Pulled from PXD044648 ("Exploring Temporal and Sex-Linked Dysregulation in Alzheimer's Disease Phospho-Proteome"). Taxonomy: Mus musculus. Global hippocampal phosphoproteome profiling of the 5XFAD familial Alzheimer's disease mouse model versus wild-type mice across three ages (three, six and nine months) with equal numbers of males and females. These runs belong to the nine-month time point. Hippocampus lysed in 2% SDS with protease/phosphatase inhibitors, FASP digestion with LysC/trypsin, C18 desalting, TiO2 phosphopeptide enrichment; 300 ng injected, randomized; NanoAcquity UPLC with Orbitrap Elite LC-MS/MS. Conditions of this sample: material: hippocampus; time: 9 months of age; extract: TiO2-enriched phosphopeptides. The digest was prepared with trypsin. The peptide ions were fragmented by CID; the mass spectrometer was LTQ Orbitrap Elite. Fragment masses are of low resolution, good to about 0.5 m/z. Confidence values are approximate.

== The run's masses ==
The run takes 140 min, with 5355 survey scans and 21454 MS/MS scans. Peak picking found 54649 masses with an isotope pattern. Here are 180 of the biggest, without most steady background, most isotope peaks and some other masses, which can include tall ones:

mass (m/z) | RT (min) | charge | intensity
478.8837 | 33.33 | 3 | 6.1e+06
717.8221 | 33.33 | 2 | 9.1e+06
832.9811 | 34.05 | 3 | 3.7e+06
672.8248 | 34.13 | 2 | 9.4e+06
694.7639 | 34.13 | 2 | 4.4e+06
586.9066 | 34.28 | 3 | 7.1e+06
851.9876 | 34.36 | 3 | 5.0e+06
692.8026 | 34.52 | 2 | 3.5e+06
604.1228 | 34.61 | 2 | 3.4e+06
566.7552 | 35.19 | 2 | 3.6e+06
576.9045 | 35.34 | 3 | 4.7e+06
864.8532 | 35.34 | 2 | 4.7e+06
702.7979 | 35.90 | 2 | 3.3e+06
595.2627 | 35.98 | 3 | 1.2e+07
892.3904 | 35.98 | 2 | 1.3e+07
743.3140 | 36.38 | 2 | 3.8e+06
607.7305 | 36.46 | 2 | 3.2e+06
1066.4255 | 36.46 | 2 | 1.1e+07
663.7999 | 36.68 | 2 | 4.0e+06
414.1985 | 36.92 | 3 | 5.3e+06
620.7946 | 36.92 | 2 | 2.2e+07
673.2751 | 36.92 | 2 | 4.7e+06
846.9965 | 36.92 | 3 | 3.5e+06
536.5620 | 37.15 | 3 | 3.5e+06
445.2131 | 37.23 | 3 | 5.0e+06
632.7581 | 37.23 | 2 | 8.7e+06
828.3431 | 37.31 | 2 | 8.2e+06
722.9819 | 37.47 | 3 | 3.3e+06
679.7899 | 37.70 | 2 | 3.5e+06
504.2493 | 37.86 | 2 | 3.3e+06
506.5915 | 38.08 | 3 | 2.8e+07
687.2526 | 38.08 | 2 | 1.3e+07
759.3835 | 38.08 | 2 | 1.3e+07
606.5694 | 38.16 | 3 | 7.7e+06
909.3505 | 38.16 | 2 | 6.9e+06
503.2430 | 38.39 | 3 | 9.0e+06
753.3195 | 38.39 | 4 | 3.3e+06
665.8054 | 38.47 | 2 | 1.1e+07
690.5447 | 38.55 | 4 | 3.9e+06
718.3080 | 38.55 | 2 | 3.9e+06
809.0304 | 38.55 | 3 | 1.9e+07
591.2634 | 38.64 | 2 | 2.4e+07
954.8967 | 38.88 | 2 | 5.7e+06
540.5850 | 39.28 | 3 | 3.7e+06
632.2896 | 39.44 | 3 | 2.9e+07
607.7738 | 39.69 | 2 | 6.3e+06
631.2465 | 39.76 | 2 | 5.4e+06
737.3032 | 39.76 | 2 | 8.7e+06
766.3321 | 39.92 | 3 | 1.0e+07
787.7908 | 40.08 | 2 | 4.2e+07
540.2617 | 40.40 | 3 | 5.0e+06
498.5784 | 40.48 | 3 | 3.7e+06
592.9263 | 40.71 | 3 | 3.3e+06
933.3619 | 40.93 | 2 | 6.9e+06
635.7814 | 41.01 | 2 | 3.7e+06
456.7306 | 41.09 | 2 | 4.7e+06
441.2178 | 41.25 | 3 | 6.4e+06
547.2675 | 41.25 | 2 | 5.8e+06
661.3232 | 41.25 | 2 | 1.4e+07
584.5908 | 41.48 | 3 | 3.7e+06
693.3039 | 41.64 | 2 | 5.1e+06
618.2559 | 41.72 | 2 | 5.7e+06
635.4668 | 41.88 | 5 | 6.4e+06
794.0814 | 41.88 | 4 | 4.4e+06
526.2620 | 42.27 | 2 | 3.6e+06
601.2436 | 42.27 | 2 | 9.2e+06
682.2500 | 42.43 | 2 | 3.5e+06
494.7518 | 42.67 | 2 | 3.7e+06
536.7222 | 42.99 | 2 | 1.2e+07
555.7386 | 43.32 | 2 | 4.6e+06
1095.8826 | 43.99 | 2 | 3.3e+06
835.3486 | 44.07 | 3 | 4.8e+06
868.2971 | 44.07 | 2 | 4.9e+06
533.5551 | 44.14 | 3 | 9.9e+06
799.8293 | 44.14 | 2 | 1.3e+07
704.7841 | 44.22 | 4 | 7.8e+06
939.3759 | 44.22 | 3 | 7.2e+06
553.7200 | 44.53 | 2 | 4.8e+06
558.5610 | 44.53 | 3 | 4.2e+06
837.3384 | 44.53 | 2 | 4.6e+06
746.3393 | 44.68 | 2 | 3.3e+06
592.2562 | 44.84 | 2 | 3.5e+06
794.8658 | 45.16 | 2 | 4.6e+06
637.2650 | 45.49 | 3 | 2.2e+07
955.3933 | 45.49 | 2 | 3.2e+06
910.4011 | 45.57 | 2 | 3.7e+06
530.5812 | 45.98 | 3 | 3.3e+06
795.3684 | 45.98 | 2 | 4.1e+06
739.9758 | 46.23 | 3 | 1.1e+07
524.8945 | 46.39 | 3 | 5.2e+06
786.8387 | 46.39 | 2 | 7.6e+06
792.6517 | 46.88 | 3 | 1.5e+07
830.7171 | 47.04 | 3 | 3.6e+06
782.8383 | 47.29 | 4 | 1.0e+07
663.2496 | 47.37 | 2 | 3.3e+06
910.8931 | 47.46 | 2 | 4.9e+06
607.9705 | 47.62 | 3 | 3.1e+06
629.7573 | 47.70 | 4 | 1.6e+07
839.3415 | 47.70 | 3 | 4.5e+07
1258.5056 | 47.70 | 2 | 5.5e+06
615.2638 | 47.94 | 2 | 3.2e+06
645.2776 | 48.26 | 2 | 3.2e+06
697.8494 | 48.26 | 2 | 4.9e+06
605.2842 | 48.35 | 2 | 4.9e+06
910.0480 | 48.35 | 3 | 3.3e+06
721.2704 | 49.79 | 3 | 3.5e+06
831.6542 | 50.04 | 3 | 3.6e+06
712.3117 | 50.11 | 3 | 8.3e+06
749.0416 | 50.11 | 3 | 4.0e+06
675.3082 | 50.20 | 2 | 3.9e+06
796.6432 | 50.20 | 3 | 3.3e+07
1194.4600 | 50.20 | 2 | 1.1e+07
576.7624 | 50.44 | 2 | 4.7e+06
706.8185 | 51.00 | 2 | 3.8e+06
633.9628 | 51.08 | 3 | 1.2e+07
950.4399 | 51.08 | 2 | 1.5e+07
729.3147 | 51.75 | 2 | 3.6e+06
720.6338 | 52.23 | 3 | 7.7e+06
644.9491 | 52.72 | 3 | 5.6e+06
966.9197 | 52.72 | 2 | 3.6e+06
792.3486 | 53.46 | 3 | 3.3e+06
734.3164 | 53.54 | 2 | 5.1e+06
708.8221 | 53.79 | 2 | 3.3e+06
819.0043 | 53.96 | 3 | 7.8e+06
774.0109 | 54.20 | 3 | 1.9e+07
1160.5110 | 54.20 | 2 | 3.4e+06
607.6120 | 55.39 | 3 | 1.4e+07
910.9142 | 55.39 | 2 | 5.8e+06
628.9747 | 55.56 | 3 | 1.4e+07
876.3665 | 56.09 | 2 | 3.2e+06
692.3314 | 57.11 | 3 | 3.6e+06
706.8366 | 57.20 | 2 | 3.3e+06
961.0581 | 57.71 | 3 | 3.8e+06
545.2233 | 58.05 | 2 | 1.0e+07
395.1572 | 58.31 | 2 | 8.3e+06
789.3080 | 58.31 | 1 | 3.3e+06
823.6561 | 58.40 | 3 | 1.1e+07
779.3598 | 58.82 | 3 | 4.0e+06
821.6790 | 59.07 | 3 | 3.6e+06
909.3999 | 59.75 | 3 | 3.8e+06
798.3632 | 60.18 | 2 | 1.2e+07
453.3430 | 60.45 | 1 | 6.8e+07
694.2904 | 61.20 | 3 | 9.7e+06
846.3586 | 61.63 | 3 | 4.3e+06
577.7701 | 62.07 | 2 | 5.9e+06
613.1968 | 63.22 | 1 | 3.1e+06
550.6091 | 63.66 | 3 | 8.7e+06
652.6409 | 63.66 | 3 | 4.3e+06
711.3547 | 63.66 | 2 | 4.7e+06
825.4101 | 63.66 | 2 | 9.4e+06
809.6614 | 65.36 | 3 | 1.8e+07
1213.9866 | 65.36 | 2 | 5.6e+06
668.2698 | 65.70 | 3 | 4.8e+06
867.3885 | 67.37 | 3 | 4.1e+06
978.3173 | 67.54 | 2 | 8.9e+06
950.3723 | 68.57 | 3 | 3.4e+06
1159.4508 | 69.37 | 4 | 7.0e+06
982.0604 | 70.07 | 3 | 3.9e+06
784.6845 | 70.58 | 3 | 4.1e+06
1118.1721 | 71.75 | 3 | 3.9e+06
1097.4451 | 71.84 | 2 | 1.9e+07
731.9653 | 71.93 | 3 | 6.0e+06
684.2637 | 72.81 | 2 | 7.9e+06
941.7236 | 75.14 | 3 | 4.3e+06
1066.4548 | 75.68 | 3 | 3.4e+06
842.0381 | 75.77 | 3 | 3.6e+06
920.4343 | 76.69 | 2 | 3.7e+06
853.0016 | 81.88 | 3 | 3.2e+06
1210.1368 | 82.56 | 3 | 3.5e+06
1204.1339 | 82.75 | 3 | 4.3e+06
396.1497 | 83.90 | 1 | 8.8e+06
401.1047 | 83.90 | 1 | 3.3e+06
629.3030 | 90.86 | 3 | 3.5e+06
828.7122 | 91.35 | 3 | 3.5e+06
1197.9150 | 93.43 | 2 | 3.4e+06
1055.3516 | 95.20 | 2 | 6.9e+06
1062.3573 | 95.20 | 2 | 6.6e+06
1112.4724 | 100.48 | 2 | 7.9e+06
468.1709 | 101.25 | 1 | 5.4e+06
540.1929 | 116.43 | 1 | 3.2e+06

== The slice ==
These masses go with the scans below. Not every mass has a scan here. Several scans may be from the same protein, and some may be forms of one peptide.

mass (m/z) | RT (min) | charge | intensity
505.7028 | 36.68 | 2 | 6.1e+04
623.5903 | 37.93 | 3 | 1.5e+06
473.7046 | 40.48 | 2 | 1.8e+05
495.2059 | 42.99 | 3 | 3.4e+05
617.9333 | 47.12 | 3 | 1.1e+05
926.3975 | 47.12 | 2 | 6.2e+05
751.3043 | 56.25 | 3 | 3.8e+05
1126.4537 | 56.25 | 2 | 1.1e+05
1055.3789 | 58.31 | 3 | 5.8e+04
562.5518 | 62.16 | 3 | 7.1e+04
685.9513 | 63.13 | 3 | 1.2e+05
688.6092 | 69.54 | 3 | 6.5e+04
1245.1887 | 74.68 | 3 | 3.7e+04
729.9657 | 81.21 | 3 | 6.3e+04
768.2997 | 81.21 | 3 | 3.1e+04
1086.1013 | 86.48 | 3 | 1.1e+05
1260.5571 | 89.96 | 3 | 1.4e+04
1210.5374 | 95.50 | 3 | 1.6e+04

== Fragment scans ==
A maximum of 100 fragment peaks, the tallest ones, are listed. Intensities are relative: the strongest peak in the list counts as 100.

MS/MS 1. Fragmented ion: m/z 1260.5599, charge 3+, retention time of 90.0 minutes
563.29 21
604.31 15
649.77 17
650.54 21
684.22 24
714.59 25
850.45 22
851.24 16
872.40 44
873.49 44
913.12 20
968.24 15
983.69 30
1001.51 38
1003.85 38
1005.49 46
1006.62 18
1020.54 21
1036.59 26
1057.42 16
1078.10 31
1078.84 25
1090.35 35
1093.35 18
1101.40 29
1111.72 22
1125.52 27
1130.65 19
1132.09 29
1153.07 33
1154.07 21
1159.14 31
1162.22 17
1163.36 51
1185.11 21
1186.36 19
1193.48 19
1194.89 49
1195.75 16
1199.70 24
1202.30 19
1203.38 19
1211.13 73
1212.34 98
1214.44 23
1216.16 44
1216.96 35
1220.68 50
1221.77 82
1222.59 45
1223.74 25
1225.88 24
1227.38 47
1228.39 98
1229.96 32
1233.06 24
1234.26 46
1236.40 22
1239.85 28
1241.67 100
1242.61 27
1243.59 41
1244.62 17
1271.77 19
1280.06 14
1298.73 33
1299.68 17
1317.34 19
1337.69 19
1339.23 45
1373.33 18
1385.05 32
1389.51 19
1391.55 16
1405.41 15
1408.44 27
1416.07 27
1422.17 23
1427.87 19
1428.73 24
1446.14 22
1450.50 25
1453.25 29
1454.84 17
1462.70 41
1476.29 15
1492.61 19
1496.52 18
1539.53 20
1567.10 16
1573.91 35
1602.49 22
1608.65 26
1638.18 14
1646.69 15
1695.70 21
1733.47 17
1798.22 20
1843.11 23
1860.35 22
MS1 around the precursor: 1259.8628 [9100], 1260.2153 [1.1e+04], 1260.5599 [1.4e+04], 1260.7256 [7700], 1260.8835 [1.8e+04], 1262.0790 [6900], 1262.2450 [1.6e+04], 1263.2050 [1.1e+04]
Peak identities:
| m/z | ion |
|---|---|
| 563.29 | y5 |
| 872.40 | y8 |
| 1001.51 | y9 |
| 1130.65 | y10 |
| 1298.73 | y12 |
| 1427.87 | y13 |
| 714.59 | y13^2 |
| 1602.49 | y29^2 |
| 1733.47 | y31^2 |
| 1036.59 | b9 |
| 1093.35 | b10 |
| 1608.65 | b29^2 |
| 1695.70 | b31^2 |
| 1405.41 | b26-H3PO4^2 |
| 1646.69 | b31-H3PO4^2 |
| 1389.51 | b25^2 or b14-H2O |
| 1227.38 | precursor-H3PO4^3 |
| 1299.68 | y12 M+1 |
Matches:
1) LISDFEDTDGEGGAYT[Phospho]DNELEEPAEEPLVSSITR via the M+1 peak (confidence 0.55)
2) LISDFEDTDGEGGAY[Phospho]TDNELEEPAEEPLVSSITR via the M+1 peak (confidence 0.30)

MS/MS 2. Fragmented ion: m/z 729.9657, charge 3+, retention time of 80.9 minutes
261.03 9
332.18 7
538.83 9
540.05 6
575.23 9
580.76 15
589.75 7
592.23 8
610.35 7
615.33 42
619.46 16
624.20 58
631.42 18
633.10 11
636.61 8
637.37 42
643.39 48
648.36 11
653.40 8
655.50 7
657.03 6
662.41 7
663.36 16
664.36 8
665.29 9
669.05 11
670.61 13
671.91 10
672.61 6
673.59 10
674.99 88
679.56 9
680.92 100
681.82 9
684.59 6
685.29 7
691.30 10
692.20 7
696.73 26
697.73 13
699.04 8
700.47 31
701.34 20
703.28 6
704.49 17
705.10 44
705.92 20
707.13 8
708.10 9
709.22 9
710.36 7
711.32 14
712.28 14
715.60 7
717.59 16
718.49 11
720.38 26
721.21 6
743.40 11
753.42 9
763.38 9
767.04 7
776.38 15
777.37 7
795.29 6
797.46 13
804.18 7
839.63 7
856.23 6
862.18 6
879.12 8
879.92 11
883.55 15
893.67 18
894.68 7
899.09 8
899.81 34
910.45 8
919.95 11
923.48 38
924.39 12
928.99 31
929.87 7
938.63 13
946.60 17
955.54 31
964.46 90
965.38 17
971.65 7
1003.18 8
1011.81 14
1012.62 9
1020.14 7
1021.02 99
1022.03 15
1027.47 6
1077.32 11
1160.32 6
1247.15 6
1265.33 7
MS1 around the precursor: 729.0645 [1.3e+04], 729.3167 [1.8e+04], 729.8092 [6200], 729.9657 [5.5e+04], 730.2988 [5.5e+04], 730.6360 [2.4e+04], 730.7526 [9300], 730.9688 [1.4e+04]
Peak identities:
| m/z | ion |
|---|---|
| 261.03 | y2 |
| 332.18 | y3 |
| 923.48 | y9 |
| 615.33 | b7 |
| 1077.32 | b11 |
| 589.75 | b12^2 |
| 1265.33 | b13 |
| 928.99 | b19^2 |
| 964.46 | b20^2 |
| 1021.02 | b21^2 |
| 1160.32 | b12-H2O |
| 624.20 | b13-H2O^2 |
| 919.95 | b19-H2O^2 |
| 955.54 | b20-H2O^2 |
| 633.10 | b13^2 or b14-H3PO4^2 |
| 924.39 | y9 M+1 |
Matches:
1) EAAGGNDS[Phospho]S[Phospho]GATSPINPAVALE (confidence 0.65)
2) EAAGGNDSS[Phospho]GAT[Phospho]SPINPAVALE (confidence 0.10)
3) EAAGGNDSS[Phospho]GATS[Phospho]PINPAVALE (confidence 0.05)

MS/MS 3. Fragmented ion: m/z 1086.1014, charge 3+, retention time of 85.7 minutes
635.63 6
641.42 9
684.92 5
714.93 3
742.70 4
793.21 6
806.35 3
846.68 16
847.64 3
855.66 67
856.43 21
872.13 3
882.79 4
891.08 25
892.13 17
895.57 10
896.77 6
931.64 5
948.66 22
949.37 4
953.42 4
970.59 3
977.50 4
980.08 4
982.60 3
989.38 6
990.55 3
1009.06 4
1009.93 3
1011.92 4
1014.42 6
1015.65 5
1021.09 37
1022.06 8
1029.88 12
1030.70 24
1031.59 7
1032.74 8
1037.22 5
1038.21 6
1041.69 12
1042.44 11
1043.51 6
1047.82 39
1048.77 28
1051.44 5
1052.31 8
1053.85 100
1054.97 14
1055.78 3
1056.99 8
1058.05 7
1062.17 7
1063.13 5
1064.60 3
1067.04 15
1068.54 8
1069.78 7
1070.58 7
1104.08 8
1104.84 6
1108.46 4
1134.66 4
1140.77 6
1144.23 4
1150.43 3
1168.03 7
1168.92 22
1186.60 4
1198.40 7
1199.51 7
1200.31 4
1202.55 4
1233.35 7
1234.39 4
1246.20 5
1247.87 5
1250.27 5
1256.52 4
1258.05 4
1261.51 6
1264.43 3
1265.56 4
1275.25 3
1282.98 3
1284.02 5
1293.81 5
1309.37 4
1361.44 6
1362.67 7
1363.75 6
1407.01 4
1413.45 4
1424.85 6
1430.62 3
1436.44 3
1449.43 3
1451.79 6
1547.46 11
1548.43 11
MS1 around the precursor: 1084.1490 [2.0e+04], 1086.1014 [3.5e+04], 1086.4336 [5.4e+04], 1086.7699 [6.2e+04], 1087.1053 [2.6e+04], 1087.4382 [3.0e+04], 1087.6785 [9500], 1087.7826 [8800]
Peak identities:
| m/z | ion |
|---|---|
| 641.42 | y7 |
| 855.66 | y17^2 |
| 891.08 | y18^2 |
| 948.66 | y19^2 |
| 1029.88 | y20^2 |
| 793.21 | b6 |
| 1361.44 | b10 |
| 1547.46 | b12 |
| 846.68 | y17-H2O^2 |
| 1021.09 | y20-H2O^2 |
| 1449.43 | b12-H3PO4 |
| 1070.58 | b18-H3PO4^2 |
| 1053.85 | precursor-H3PO4^3 |
| 1548.43 | b12 M+1 |
Matches:
1) [Acetyl]-AS[Phospho]ES[Phospho]DTEEFYDAPEDVHLGTGYPVGSPGK (confidence 0.70)
2) [Acetyl]-ASES[Phospho]DT[Phospho]EEFYDAPEDVHLGTGYPVGSPGK (confidence 0.15)
3) [Acetyl]-AS[Phospho]ESDT[Phospho]EEFYDAPEDVHLGTGYPVGSPGK (confidence 0.15)

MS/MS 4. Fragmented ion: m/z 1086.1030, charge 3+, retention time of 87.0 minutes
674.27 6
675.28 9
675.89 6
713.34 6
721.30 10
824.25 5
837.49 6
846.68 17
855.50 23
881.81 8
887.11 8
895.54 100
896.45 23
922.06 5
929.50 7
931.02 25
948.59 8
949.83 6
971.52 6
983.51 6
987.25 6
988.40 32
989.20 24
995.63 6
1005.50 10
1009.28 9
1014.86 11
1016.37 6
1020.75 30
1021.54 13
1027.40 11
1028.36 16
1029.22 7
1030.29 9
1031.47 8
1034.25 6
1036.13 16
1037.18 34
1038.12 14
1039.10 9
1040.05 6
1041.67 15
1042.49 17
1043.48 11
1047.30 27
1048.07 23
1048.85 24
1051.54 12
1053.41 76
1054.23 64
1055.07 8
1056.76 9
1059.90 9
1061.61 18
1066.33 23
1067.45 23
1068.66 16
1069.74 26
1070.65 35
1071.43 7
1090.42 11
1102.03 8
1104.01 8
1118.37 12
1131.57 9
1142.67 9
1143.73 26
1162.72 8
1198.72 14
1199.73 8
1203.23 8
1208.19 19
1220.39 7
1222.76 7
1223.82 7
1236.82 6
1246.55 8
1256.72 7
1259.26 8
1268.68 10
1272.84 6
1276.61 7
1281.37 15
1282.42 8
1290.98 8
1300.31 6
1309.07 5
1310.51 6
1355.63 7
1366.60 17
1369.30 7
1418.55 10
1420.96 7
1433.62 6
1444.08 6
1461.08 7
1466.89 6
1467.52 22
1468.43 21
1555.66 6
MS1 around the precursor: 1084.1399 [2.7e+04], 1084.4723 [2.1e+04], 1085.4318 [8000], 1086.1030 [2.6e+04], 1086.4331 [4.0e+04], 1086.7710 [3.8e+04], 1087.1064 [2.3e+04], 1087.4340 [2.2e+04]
Peak identities:
| m/z | ion |
|---|---|
| 721.30 | y7 |
| 1042.49 | y10 |
| 895.54 | y17^2 |
| 931.02 | y18^2 |
| 988.40 | y19^2 |
| 1143.73 | y21^2 |
| 1208.19 | y22^2 |
| 713.34 | b6 |
| 1118.37 | b9 |
| 1281.37 | b10 |
| 1467.52 | b12 |
| 1268.68 | b22^2 |
| 1366.60 | b24^2 |
| 1555.66 | b28^2 |
| 824.25 | b7-H2O |
| 1053.41 | precursor-H3PO4^3 |
| 1043.48 | y10 M+1 |
| 1282.42 | b10 M+1 |
| 1468.43 | b12 M+1 |
Matches:
1) [Acetyl]-ASES[Phospho]DTEEFYDAPEDVHLGTGYPVGS[Phospho]PGK (confidence 0.45)
2) [Acetyl]-AS[Phospho]ESDTEEFYDAPEDVHLGTGYPVGS[Phospho]PGK (confidence 0.35)
3) [Acetyl]-ASESDT[Phospho]EEFYDAPEDVHLGTGYPVGS[Phospho]PGK (confidence 0.10)

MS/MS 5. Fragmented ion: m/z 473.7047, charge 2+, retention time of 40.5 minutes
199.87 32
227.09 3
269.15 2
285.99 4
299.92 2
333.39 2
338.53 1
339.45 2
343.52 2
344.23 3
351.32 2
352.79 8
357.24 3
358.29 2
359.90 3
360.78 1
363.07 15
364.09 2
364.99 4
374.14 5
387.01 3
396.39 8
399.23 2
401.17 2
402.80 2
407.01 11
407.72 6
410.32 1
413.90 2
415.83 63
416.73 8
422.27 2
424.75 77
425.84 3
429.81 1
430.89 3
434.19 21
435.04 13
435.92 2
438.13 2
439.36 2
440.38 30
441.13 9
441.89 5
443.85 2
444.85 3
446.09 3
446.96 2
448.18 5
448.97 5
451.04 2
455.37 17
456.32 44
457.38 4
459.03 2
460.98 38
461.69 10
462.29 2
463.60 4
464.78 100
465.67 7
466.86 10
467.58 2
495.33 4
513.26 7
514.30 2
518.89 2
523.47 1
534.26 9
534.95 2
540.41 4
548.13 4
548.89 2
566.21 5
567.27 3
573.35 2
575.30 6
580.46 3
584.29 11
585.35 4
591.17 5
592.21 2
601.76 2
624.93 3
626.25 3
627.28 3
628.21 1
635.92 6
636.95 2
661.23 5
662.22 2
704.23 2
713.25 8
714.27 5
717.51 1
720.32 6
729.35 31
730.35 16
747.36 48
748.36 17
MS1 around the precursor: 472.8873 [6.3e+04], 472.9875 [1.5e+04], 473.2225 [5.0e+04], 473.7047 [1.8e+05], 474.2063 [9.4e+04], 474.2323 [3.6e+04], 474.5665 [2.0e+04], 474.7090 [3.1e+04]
Peak identities:
| m/z | ion |
|---|---|
| 199.87 | y1 |
| 363.07 | y2 |
| 434.19 | y3 |
| 548.13 | y4 |
| 661.23 | y5 |
| 513.26 | b4 |
| 584.29 | b5 |
| 747.36 | b6 |
| 495.33 | b4-H2O |
| 729.35 | b6-H2O |
| 424.75 | precursor-H3PO4^2 |
| 464.78 | precursor-H2O^2 |
| 364.09 | y2 M+1 |
| 514.30 | b4 M+1 |
| 585.35 | b5 M+1 |
| 662.22 | y5 M+1 |
| 748.36 | b6 M+1 |
Matches:
1) ERLNAYT[Phospho] (confidence 0.98)

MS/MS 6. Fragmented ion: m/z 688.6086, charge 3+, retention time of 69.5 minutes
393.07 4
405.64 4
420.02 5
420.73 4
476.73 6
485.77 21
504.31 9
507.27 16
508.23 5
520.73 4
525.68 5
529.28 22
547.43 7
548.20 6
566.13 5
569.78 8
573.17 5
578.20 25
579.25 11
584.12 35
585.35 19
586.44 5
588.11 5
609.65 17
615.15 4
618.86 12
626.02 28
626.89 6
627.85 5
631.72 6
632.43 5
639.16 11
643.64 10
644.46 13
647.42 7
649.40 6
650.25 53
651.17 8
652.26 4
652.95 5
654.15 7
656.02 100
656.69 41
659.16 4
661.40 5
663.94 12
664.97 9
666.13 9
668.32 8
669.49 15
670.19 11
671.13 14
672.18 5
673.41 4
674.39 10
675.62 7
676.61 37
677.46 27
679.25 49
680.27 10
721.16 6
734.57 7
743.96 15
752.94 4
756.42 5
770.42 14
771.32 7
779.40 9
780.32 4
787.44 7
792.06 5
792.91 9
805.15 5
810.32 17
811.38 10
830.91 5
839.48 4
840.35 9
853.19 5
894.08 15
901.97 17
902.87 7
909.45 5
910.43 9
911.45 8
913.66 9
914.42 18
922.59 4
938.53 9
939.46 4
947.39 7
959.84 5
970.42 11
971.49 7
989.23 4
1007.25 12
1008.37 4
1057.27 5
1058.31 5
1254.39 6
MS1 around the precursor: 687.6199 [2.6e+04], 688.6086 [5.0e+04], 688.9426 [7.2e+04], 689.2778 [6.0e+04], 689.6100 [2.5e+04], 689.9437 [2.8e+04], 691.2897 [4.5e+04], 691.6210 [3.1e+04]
Peak identities:
| m/z | ion |
|---|---|
| 393.07 | y3 |
| 507.27 | y4 |
| 578.20 | y5 |
| 679.25 | y6 |
| 810.32 | y7 |
| 970.42 | y8 |
| 485.77 | y8^2 |
| 1057.27 | y9 |
| 529.28 | y9^2 |
| 756.42 | y13^2 |
| 947.39 | y16^2 |
| 1007.25 | b9 |
| 504.31 | b9^2 |
| 1254.39 | b11 |
| 743.96 | b13^2 |
| 779.40 | b14^2 |
| 901.97 | b16^2 |
| 584.12 | b6-H3PO4 |
| 909.45 | b9-H3PO4 |
| 618.86 | b11-H2O^2 |
| 644.46 | b12-H3PO4^2 |
| 770.42 | b14-H2O^2 |
| 910.43 | b17-H3PO4^2 |
| 656.02 | precursor-H3PO4^3 |
| 508.23 | y4 M+1 |
| 579.25 | y5 M+1 |
| 680.27 | y6 M+1 |
| 811.38 | y7 M+1 |
| 971.49 | y8 M+1 |
| 1008.37 | b9 M+1 |
Matches:
1) GISQS[Phospho]EPDLSC[Carbamidomethyl]MTANMDK (confidence 0.55)
2) GIS[Phospho]QSEPDLSC[Carbamidomethyl]MTANMDK (confidence 0.45)

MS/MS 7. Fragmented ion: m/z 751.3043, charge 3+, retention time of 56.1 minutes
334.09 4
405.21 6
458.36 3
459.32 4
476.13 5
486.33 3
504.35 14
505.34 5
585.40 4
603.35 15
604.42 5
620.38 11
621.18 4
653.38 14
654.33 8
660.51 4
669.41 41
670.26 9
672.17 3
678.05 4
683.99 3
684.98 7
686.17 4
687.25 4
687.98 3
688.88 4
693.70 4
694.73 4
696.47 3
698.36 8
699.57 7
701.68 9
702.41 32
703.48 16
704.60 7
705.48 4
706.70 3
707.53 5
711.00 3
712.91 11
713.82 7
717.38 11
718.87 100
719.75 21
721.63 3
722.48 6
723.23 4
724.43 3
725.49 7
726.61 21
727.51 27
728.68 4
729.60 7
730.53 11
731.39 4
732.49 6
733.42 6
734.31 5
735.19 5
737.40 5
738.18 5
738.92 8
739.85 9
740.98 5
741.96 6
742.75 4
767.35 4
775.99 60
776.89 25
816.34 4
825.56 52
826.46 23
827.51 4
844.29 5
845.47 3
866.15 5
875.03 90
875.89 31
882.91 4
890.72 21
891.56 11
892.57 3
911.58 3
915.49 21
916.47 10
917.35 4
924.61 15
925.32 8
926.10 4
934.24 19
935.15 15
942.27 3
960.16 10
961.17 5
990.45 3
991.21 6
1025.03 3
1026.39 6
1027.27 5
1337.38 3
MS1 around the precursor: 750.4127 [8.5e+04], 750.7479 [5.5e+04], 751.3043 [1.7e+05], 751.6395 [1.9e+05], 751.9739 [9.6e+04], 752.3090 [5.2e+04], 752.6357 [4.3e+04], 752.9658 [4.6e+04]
Peak identities:
| m/z | ion |
|---|---|
| 672.17 | y5 |
| 844.29 | y7 |
| 1337.38 | y12 |
| 669.41 | y12^2 |
| 775.99 | y14^2 |
| 875.03 | y16^2 |
| 924.61 | y17^2 |
| 960.16 | y18^2 |
| 334.09 | b3 |
| 405.21 | b4 |
| 504.35 | b5 |
| 603.35 | b6 |
| 702.41 | b7 |
| 915.49 | b9 |
| 698.36 | y13-H3PO4^2 |
| 741.96 | b16-H3PO4^2 |
| 882.91 | b18-H3PO4^2 |
| 990.45 | b20-H3PO4^2 |
| 825.56 | y15^2 or b17-H3PO4^2 |
| 718.87 | precursor-H3PO4^3 |
| 604.42 | b6 M+1 |
| 703.48 | b7 M+1 |
| 845.47 | y7 M+1 |
| 916.47 | b9 M+1 |
Matches:
1) FGEAVVVGRPGS[Phospho]GDGDS[Phospho]DQSR (confidence 0.90)
2) FGEAVVVGRPGS[Phospho]GDGDSDQS[Phospho]R (confidence 0.10)

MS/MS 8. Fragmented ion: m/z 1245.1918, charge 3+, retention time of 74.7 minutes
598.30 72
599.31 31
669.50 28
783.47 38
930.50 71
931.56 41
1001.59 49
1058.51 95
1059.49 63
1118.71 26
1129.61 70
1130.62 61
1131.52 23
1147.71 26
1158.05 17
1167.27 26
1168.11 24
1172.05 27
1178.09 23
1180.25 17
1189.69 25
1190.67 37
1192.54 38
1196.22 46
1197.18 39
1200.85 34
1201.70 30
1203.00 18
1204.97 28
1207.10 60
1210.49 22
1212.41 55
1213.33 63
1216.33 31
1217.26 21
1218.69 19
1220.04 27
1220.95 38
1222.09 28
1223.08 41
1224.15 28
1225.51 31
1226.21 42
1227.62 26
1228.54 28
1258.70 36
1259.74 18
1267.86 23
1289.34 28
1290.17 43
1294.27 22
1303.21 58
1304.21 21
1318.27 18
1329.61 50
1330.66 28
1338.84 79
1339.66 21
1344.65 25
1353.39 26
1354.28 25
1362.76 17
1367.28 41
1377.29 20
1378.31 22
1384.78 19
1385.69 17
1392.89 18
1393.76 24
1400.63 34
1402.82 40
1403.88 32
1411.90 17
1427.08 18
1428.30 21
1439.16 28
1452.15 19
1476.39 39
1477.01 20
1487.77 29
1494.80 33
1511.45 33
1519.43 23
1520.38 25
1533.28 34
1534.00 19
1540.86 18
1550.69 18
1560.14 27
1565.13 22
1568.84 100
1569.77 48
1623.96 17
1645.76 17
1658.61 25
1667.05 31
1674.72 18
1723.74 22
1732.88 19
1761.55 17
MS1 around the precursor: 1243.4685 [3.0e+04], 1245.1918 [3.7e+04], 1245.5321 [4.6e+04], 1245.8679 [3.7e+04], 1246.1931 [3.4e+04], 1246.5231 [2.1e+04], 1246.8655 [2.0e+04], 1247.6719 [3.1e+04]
Peak identities:
| m/z | ion |
|---|---|
| 598.30 | y5 |
| 669.50 | y6 |
| 783.47 | y7 |
| 930.50 | y8 |
| 1001.59 | y9 |
| 1058.51 | y10 |
| 1129.61 | y11 |
| 1258.70 | y12 |
| 1329.61 | y13 |
| 1400.63 | y14 |
| 1658.61 | y30^2 |
| 1226.21 | y33^3 |
| 1203.00 | b21^2 |
| 1303.21 | b23^2 |
| 1338.84 | b24^2 |
| 1367.28 | b25^2 |
| 1402.82 | b26^2 |
| 1476.39 | b27^2 |
| 1533.28 | b28^2 |
| 1568.84 | b29^2 |
| 1667.05 | b31^2 |
| 1189.69 | b22-H3PO4^2 |
| 1318.27 | b25-H3PO4^2 |
| 1427.08 | b27-H3PO4^2 |
| 1294.27 | y24^2 or b23-H2O^2 |
| 1212.41 | precursor-H3PO4^3 |
| 599.31 | y5 M+1 |
| 931.56 | y8 M+1 |
| 1059.49 | y10 M+1 |
| 1130.62 | y11 M+1 |
| 1259.74 | y12 M+1 |
| 1330.66 | y13 M+1 |
Matches:
1) GVNFAEEPM[Oxidation]RSDS[Phospho]EN[Deamidated]GEEEEAAEAGAFNAPVINR (confidence 0.75)
2) GVN[Deamidated]FAEEPM[Oxidation]RSDS[Phospho]ENGEEEEAAEAGAFNAPVINR (confidence 0.10)

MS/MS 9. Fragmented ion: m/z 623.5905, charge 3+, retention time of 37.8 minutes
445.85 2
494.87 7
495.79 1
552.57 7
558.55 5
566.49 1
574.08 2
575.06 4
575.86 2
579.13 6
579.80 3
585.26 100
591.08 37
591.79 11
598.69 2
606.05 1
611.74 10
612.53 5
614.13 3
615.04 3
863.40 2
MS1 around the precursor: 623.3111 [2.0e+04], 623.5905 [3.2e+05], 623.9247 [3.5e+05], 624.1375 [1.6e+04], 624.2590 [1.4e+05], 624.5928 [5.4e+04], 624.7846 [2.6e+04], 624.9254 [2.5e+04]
Peak identities:
| m/z | ion |
|---|---|
| 552.57 | y8^2 |
| 611.74 | y9-H2O^2 |
| 863.40 | b7-H2O |
| 591.08 | precursor-H3PO4^3 |
Matches:
1) EEQELHDIHS[Phospho]TRS[Phospho]K (confidence 0.30)
2) EEQELHDIHST[Phospho]RS[Phospho]K (confidence 0.15)
3) EEQELHDIHS[Phospho]T[Phospho]RSK (confidence 0.15)

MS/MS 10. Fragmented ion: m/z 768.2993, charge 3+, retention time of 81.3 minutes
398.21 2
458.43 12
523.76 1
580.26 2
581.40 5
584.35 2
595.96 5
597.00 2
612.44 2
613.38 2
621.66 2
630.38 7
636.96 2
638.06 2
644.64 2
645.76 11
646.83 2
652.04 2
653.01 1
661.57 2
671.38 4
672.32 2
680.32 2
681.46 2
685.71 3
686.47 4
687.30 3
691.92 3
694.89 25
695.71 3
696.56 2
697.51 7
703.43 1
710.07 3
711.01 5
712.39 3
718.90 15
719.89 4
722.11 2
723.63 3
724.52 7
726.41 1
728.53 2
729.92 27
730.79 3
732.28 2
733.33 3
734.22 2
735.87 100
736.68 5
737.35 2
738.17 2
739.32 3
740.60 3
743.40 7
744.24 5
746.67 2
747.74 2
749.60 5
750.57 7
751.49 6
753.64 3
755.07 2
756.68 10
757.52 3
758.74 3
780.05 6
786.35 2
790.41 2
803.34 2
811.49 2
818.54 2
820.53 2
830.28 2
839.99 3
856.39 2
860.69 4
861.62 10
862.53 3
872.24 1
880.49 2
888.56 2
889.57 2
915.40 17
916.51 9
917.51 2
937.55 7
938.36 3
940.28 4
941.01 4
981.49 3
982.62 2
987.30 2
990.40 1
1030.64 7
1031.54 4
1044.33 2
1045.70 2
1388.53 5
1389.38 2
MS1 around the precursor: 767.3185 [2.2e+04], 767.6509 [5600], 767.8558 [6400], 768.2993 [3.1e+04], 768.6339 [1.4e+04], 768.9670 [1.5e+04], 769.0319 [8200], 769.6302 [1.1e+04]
Peak identities:
| m/z | ion |
|---|---|
| 1388.53 | y12 |
| 915.40 | b9 |
| 458.43 | b9^2 |
| 1044.33 | b10 |
| 756.68 | b14-H2O^2 |
| 735.87 | precursor-H3PO4^3 |
| 916.51 | b9 M+1 |
| 1389.38 | y12 M+1 |
Matches:
1) RSGPSDEGEEEIEDDTVT[Phospho]NGS (confidence 0.40)
2) RSGPSDEGEEEIEDDT[Phospho]VTNGS (confidence 0.30)
3) RSGPSDEGEEEIEDDTVTNGS[Phospho] (confidence 0.20)

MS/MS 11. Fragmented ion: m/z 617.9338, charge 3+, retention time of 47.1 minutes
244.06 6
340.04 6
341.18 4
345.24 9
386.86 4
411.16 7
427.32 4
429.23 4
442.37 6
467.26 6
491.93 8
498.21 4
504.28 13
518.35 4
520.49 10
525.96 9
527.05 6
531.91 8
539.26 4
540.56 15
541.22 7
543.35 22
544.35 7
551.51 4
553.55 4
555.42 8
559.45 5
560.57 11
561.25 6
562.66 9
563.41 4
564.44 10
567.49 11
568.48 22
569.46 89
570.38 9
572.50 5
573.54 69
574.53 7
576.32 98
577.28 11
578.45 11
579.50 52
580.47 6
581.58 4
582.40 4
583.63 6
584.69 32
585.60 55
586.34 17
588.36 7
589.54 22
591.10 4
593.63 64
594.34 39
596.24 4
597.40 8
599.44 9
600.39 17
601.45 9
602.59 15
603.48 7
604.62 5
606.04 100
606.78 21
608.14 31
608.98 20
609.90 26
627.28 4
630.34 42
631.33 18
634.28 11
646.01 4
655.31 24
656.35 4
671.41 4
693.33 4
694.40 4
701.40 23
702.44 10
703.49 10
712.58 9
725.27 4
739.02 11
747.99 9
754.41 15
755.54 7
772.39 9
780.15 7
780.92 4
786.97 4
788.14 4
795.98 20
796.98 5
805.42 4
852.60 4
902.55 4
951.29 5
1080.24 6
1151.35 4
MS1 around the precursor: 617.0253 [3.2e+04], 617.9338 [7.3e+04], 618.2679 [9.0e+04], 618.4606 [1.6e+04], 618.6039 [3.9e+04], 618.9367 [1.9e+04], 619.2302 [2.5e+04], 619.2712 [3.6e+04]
Peak identities:
| m/z | ion |
|---|---|
| 244.06 | y2 |
| 345.24 | y3 |
| 543.35 | y5 |
| 630.34 | y6 |
| 701.40 | y7 |
| 772.39 | y8 |
| 386.86 | y8^2 |
| 564.44 | y11^2 |
| 712.58 | y13^2 |
| 747.99 | y14^2 |
| 596.24 | b5 |
| 725.27 | b6 |
| 951.29 | b8 |
| 1080.24 | b9 |
| 540.56 | b9^2 |
| 1151.35 | b10 |
| 576.32 | b10^2 |
| 739.02 | y14-H2O^2 |
| 411.16 | b4-H2O |
| 498.21 | b5-H3PO4 |
| 627.28 | b6-H3PO4 |
| 427.32 | b8-H3PO4^2 |
| 491.93 | b9-H3PO4^2 |
| 531.91 | b9-H2O^2 |
| 567.49 | b10-H2O^2 |
| 562.66 | b11-H3PO4^2 |
| 795.98 | b15-H2O^2 |
| 703.49 | y13-H2O^2 or b13^2 |
| 754.41 | b14^2 or y8-H2O |
| 585.60 | precursor-H3PO4^3 |
| 544.35 | y5 M+1 |
| 631.33 | y6 M+1 |
| 702.44 | y7 M+1 |
Matches:
1) EEVAS[Phospho]EPEEAASPTTPK (confidence 0.99)

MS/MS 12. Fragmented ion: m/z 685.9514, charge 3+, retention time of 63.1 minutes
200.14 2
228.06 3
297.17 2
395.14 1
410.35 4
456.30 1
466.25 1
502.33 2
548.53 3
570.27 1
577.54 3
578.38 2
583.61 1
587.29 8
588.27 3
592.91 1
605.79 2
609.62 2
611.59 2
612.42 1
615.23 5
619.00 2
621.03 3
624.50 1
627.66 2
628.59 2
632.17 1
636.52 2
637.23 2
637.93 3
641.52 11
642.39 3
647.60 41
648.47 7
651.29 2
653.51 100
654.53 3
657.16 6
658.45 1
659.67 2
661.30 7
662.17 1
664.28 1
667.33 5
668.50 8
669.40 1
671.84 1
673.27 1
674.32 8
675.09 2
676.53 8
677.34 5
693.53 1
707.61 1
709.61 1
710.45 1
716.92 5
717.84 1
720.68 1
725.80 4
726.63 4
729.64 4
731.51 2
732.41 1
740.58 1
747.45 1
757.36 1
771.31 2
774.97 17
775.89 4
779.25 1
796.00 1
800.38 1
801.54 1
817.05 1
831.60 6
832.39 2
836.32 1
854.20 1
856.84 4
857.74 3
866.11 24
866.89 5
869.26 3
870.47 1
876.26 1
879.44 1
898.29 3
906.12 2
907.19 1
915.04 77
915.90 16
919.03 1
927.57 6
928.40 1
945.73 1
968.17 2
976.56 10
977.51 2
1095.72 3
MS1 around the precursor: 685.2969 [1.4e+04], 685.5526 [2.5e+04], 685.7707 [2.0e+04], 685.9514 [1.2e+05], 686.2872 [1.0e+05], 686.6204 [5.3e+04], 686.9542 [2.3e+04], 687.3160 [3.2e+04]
Peak identities:
| m/z | ion |
|---|---|
| 647.60 | y12^2 |
| 731.51 | y13^2 |
| 774.97 | y14^2 |
| 831.60 | y15^2 |
| 915.04 | y16^2 |
| 228.06 | b2 |
| 725.80 | y14-H3PO4^2 |
| 866.11 | y16-H3PO4^2 |
| 297.17 | b3-H3PO4 |
| 410.35 | b4-H3PO4 |
| 200.14 | a2 |
| 653.51 | precursor-H3PO4^3 |
Matches:
1) NIS[Phospho]LSS[Phospho]EEEAEGLAGHPR (confidence 0.50)
2) NIS[Phospho]LS[Phospho]SEEEAEGLAGHPR (confidence 0.50)

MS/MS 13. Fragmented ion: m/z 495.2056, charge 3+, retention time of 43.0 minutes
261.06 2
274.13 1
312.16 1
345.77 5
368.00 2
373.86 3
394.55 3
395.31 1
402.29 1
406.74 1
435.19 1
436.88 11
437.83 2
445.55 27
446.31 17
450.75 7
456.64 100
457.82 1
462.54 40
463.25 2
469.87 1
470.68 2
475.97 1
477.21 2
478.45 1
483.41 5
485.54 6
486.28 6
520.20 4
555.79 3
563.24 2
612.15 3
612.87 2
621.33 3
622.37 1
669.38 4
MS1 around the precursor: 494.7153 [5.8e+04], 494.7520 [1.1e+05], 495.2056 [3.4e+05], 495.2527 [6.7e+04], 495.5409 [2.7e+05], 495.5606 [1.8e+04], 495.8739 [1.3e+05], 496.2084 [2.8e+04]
Peak identities:
| m/z | ion |
|---|---|
| 261.06 | y2 |
| 445.55 | y4 |
| 520.20 | b8^2 |
| 555.79 | b9^2 |
| 612.15 | b10^2 |
| 669.38 | b11^2 |
| 462.54 | precursor-H3PO4^3 |
Matches:
1) HMQMSS[Phospho]QEALNK (confidence 0.55)
2) HMQMS[Phospho]SQEALNK (confidence 0.40)

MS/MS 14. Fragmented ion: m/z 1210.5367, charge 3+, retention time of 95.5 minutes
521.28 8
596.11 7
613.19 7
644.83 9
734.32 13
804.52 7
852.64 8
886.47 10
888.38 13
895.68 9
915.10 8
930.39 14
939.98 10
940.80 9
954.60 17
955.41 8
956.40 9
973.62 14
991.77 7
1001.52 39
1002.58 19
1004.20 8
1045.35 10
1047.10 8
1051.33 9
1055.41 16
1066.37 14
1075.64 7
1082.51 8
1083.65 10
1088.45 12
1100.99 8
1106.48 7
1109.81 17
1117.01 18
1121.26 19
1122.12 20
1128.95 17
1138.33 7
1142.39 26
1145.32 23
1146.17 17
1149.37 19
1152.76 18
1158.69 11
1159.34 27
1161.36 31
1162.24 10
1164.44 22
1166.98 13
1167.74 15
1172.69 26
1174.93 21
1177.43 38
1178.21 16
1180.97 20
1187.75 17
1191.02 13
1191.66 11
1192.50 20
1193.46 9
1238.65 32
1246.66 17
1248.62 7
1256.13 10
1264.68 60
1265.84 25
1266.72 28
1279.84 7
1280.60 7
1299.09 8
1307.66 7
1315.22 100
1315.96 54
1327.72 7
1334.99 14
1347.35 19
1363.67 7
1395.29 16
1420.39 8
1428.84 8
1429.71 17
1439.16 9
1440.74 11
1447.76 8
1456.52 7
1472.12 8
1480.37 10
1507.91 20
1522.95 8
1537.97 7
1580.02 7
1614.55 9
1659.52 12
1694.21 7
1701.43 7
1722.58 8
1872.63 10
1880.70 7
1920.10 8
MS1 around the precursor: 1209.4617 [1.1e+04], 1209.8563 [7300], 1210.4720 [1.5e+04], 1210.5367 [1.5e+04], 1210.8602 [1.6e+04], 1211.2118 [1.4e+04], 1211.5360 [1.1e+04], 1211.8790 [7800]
Peak identities:
| m/z | ion |
|---|---|
| 1159.34 | y20^2 |
| 1264.68 | y22^2 |
| 1315.22 | y23^2 |
| 1001.52 | b9 |
| 1440.74 | b13 |
| 1166.98 | y21-H3PO4^2 |
| 1122.12 | b20-H2O^2 |
| 888.38 | y8 or b8 |
| 973.62 | y17^2 or a9 |
| 1177.43 | precursor-H3PO4^3 |
| 1002.58 | b9 M+1 |
Matches:
1) VNPYSVIDITPLQEDQPSS[Phospho]PDANT[Phospho]EEEGVGLR (confidence 0.60)
2) VNPYSVIDITPLQEDQPS[Phospho]SPDANT[Phospho]EEEGVGLR (confidence 0.15)
3) VNPYSVIDITPLQEDQPS[Phospho]S[Phospho]PDANTEEEGVGLR (confidence 0.10)

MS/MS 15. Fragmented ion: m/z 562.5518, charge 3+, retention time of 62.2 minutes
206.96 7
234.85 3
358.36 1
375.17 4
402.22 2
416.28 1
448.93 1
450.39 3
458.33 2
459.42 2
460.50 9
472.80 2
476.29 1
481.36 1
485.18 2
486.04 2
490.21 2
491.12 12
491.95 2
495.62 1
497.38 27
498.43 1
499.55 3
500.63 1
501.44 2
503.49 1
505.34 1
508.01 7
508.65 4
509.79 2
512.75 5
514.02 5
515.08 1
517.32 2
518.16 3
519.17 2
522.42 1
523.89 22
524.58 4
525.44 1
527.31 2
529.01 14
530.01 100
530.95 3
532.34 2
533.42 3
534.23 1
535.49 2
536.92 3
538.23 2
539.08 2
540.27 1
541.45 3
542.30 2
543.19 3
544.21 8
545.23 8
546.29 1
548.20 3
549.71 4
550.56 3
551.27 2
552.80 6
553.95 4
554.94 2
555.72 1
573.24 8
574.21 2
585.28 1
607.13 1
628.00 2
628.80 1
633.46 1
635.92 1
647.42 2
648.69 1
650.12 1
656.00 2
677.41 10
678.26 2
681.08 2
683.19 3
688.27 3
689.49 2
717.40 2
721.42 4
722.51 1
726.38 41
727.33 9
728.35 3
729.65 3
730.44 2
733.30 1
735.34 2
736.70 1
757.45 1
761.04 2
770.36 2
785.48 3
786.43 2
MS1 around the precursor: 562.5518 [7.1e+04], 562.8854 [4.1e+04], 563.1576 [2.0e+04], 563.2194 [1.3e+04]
Peak identities:
| m/z | ion |
|---|---|
| 375.17 | y3 |
| 573.24 | y5 |
| 688.27 | y6 |
| 726.38 | y11^2 |
| 677.41 | y11-H3PO4^2 |
| 721.42 | b12-H3PO4^2 |
| 491.12 | b7-NH3^2 or b7-H2O^2 |
| 530.01 | precursor-H3PO4^3 |
| 574.21 | y5 M+1 |
Matches:
1) SFSRS[Phospho]WS[Phospho]DPTPMK (confidence 0.75)
2) SFS[Phospho]RSWS[Phospho]DPTPMK (confidence 0.20)

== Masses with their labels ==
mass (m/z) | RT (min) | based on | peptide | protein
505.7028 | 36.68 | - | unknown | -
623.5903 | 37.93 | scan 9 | EEQELHDIHS[Phospho]TRS[Phospho]K (only a guess) | Gpm6a, if the peptide is right
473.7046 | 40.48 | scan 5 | ERLNAYT[Phospho] | Gpm6a
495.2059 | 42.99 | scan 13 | HMQMSS[Phospho]QEALNK (site uncertain) | Cacna1e
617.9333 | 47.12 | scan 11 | EEVAS[Phospho]EPEEAASPTTPK | Nop56
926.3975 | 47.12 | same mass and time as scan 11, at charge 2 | EEVAS[Phospho]EPEEAASPTTPK | Nop56
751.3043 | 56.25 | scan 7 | FGEAVVVGRPGS[Phospho]GDGDS[Phospho]DQSR (site uncertain) | Cacna1e
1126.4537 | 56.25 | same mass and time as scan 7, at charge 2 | FGEAVVVGRPGS[Phospho]GDGDS[Phospho]DQSR (site uncertain) | Cacna1e
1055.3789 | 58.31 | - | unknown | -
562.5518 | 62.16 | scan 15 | SFSRS[Phospho]WS[Phospho]DPTPMK (site uncertain) | Nsmf
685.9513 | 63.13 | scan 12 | NIS[Phospho]LSS[Phospho]EEEAEGLAGHPR (site uncertain) | Rabl6
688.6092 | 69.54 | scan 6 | GISQS[Phospho]EPDLSC[Carbamidomethyl]MTANMDK (site uncertain) | Cacna1e
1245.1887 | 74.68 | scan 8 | GVNFAEEPM[Oxidation]RSDS[Phospho]EN[Deamidated]GEEEEAAEAGAFNAPVINR (uncertain) | Prkar2b
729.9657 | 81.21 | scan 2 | EAAGGNDS[Phospho]S[Phospho]GATSPINPAVALE (uncertain) | L1cam, if the peptide is right
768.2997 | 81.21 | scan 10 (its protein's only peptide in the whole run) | RSGPSDEGEEEIEDDTVT[Phospho]NGS (site uncertain) | Snrpa1 (rests on one peptide)
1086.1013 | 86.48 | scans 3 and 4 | [Acetyl]-AS[Phospho]ES[Phospho]DTEEFYDAPEDVHLGTGYPVGSPGK (site uncertain) | Wdr44
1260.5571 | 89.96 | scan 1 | LISDFEDTDGEGGAYT[Phospho]DNELEEPAEEPLVSSITR via the M+1 peak (site uncertain) | Tjp2
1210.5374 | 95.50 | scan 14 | VNPYSVIDITPLQEDQPSS[Phospho]PDANT[Phospho]EEEGVGLR (site uncertain) | Arhgef10

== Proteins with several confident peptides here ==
- Scans 6, 7 and 13: 3 peptides of Voltage-dependent R-type calcium channel subunit alpha-1E (Cacna1e, Q61290). These scans cover residues 4-24, 789-800 and 1047-1064 of its 2272 residues.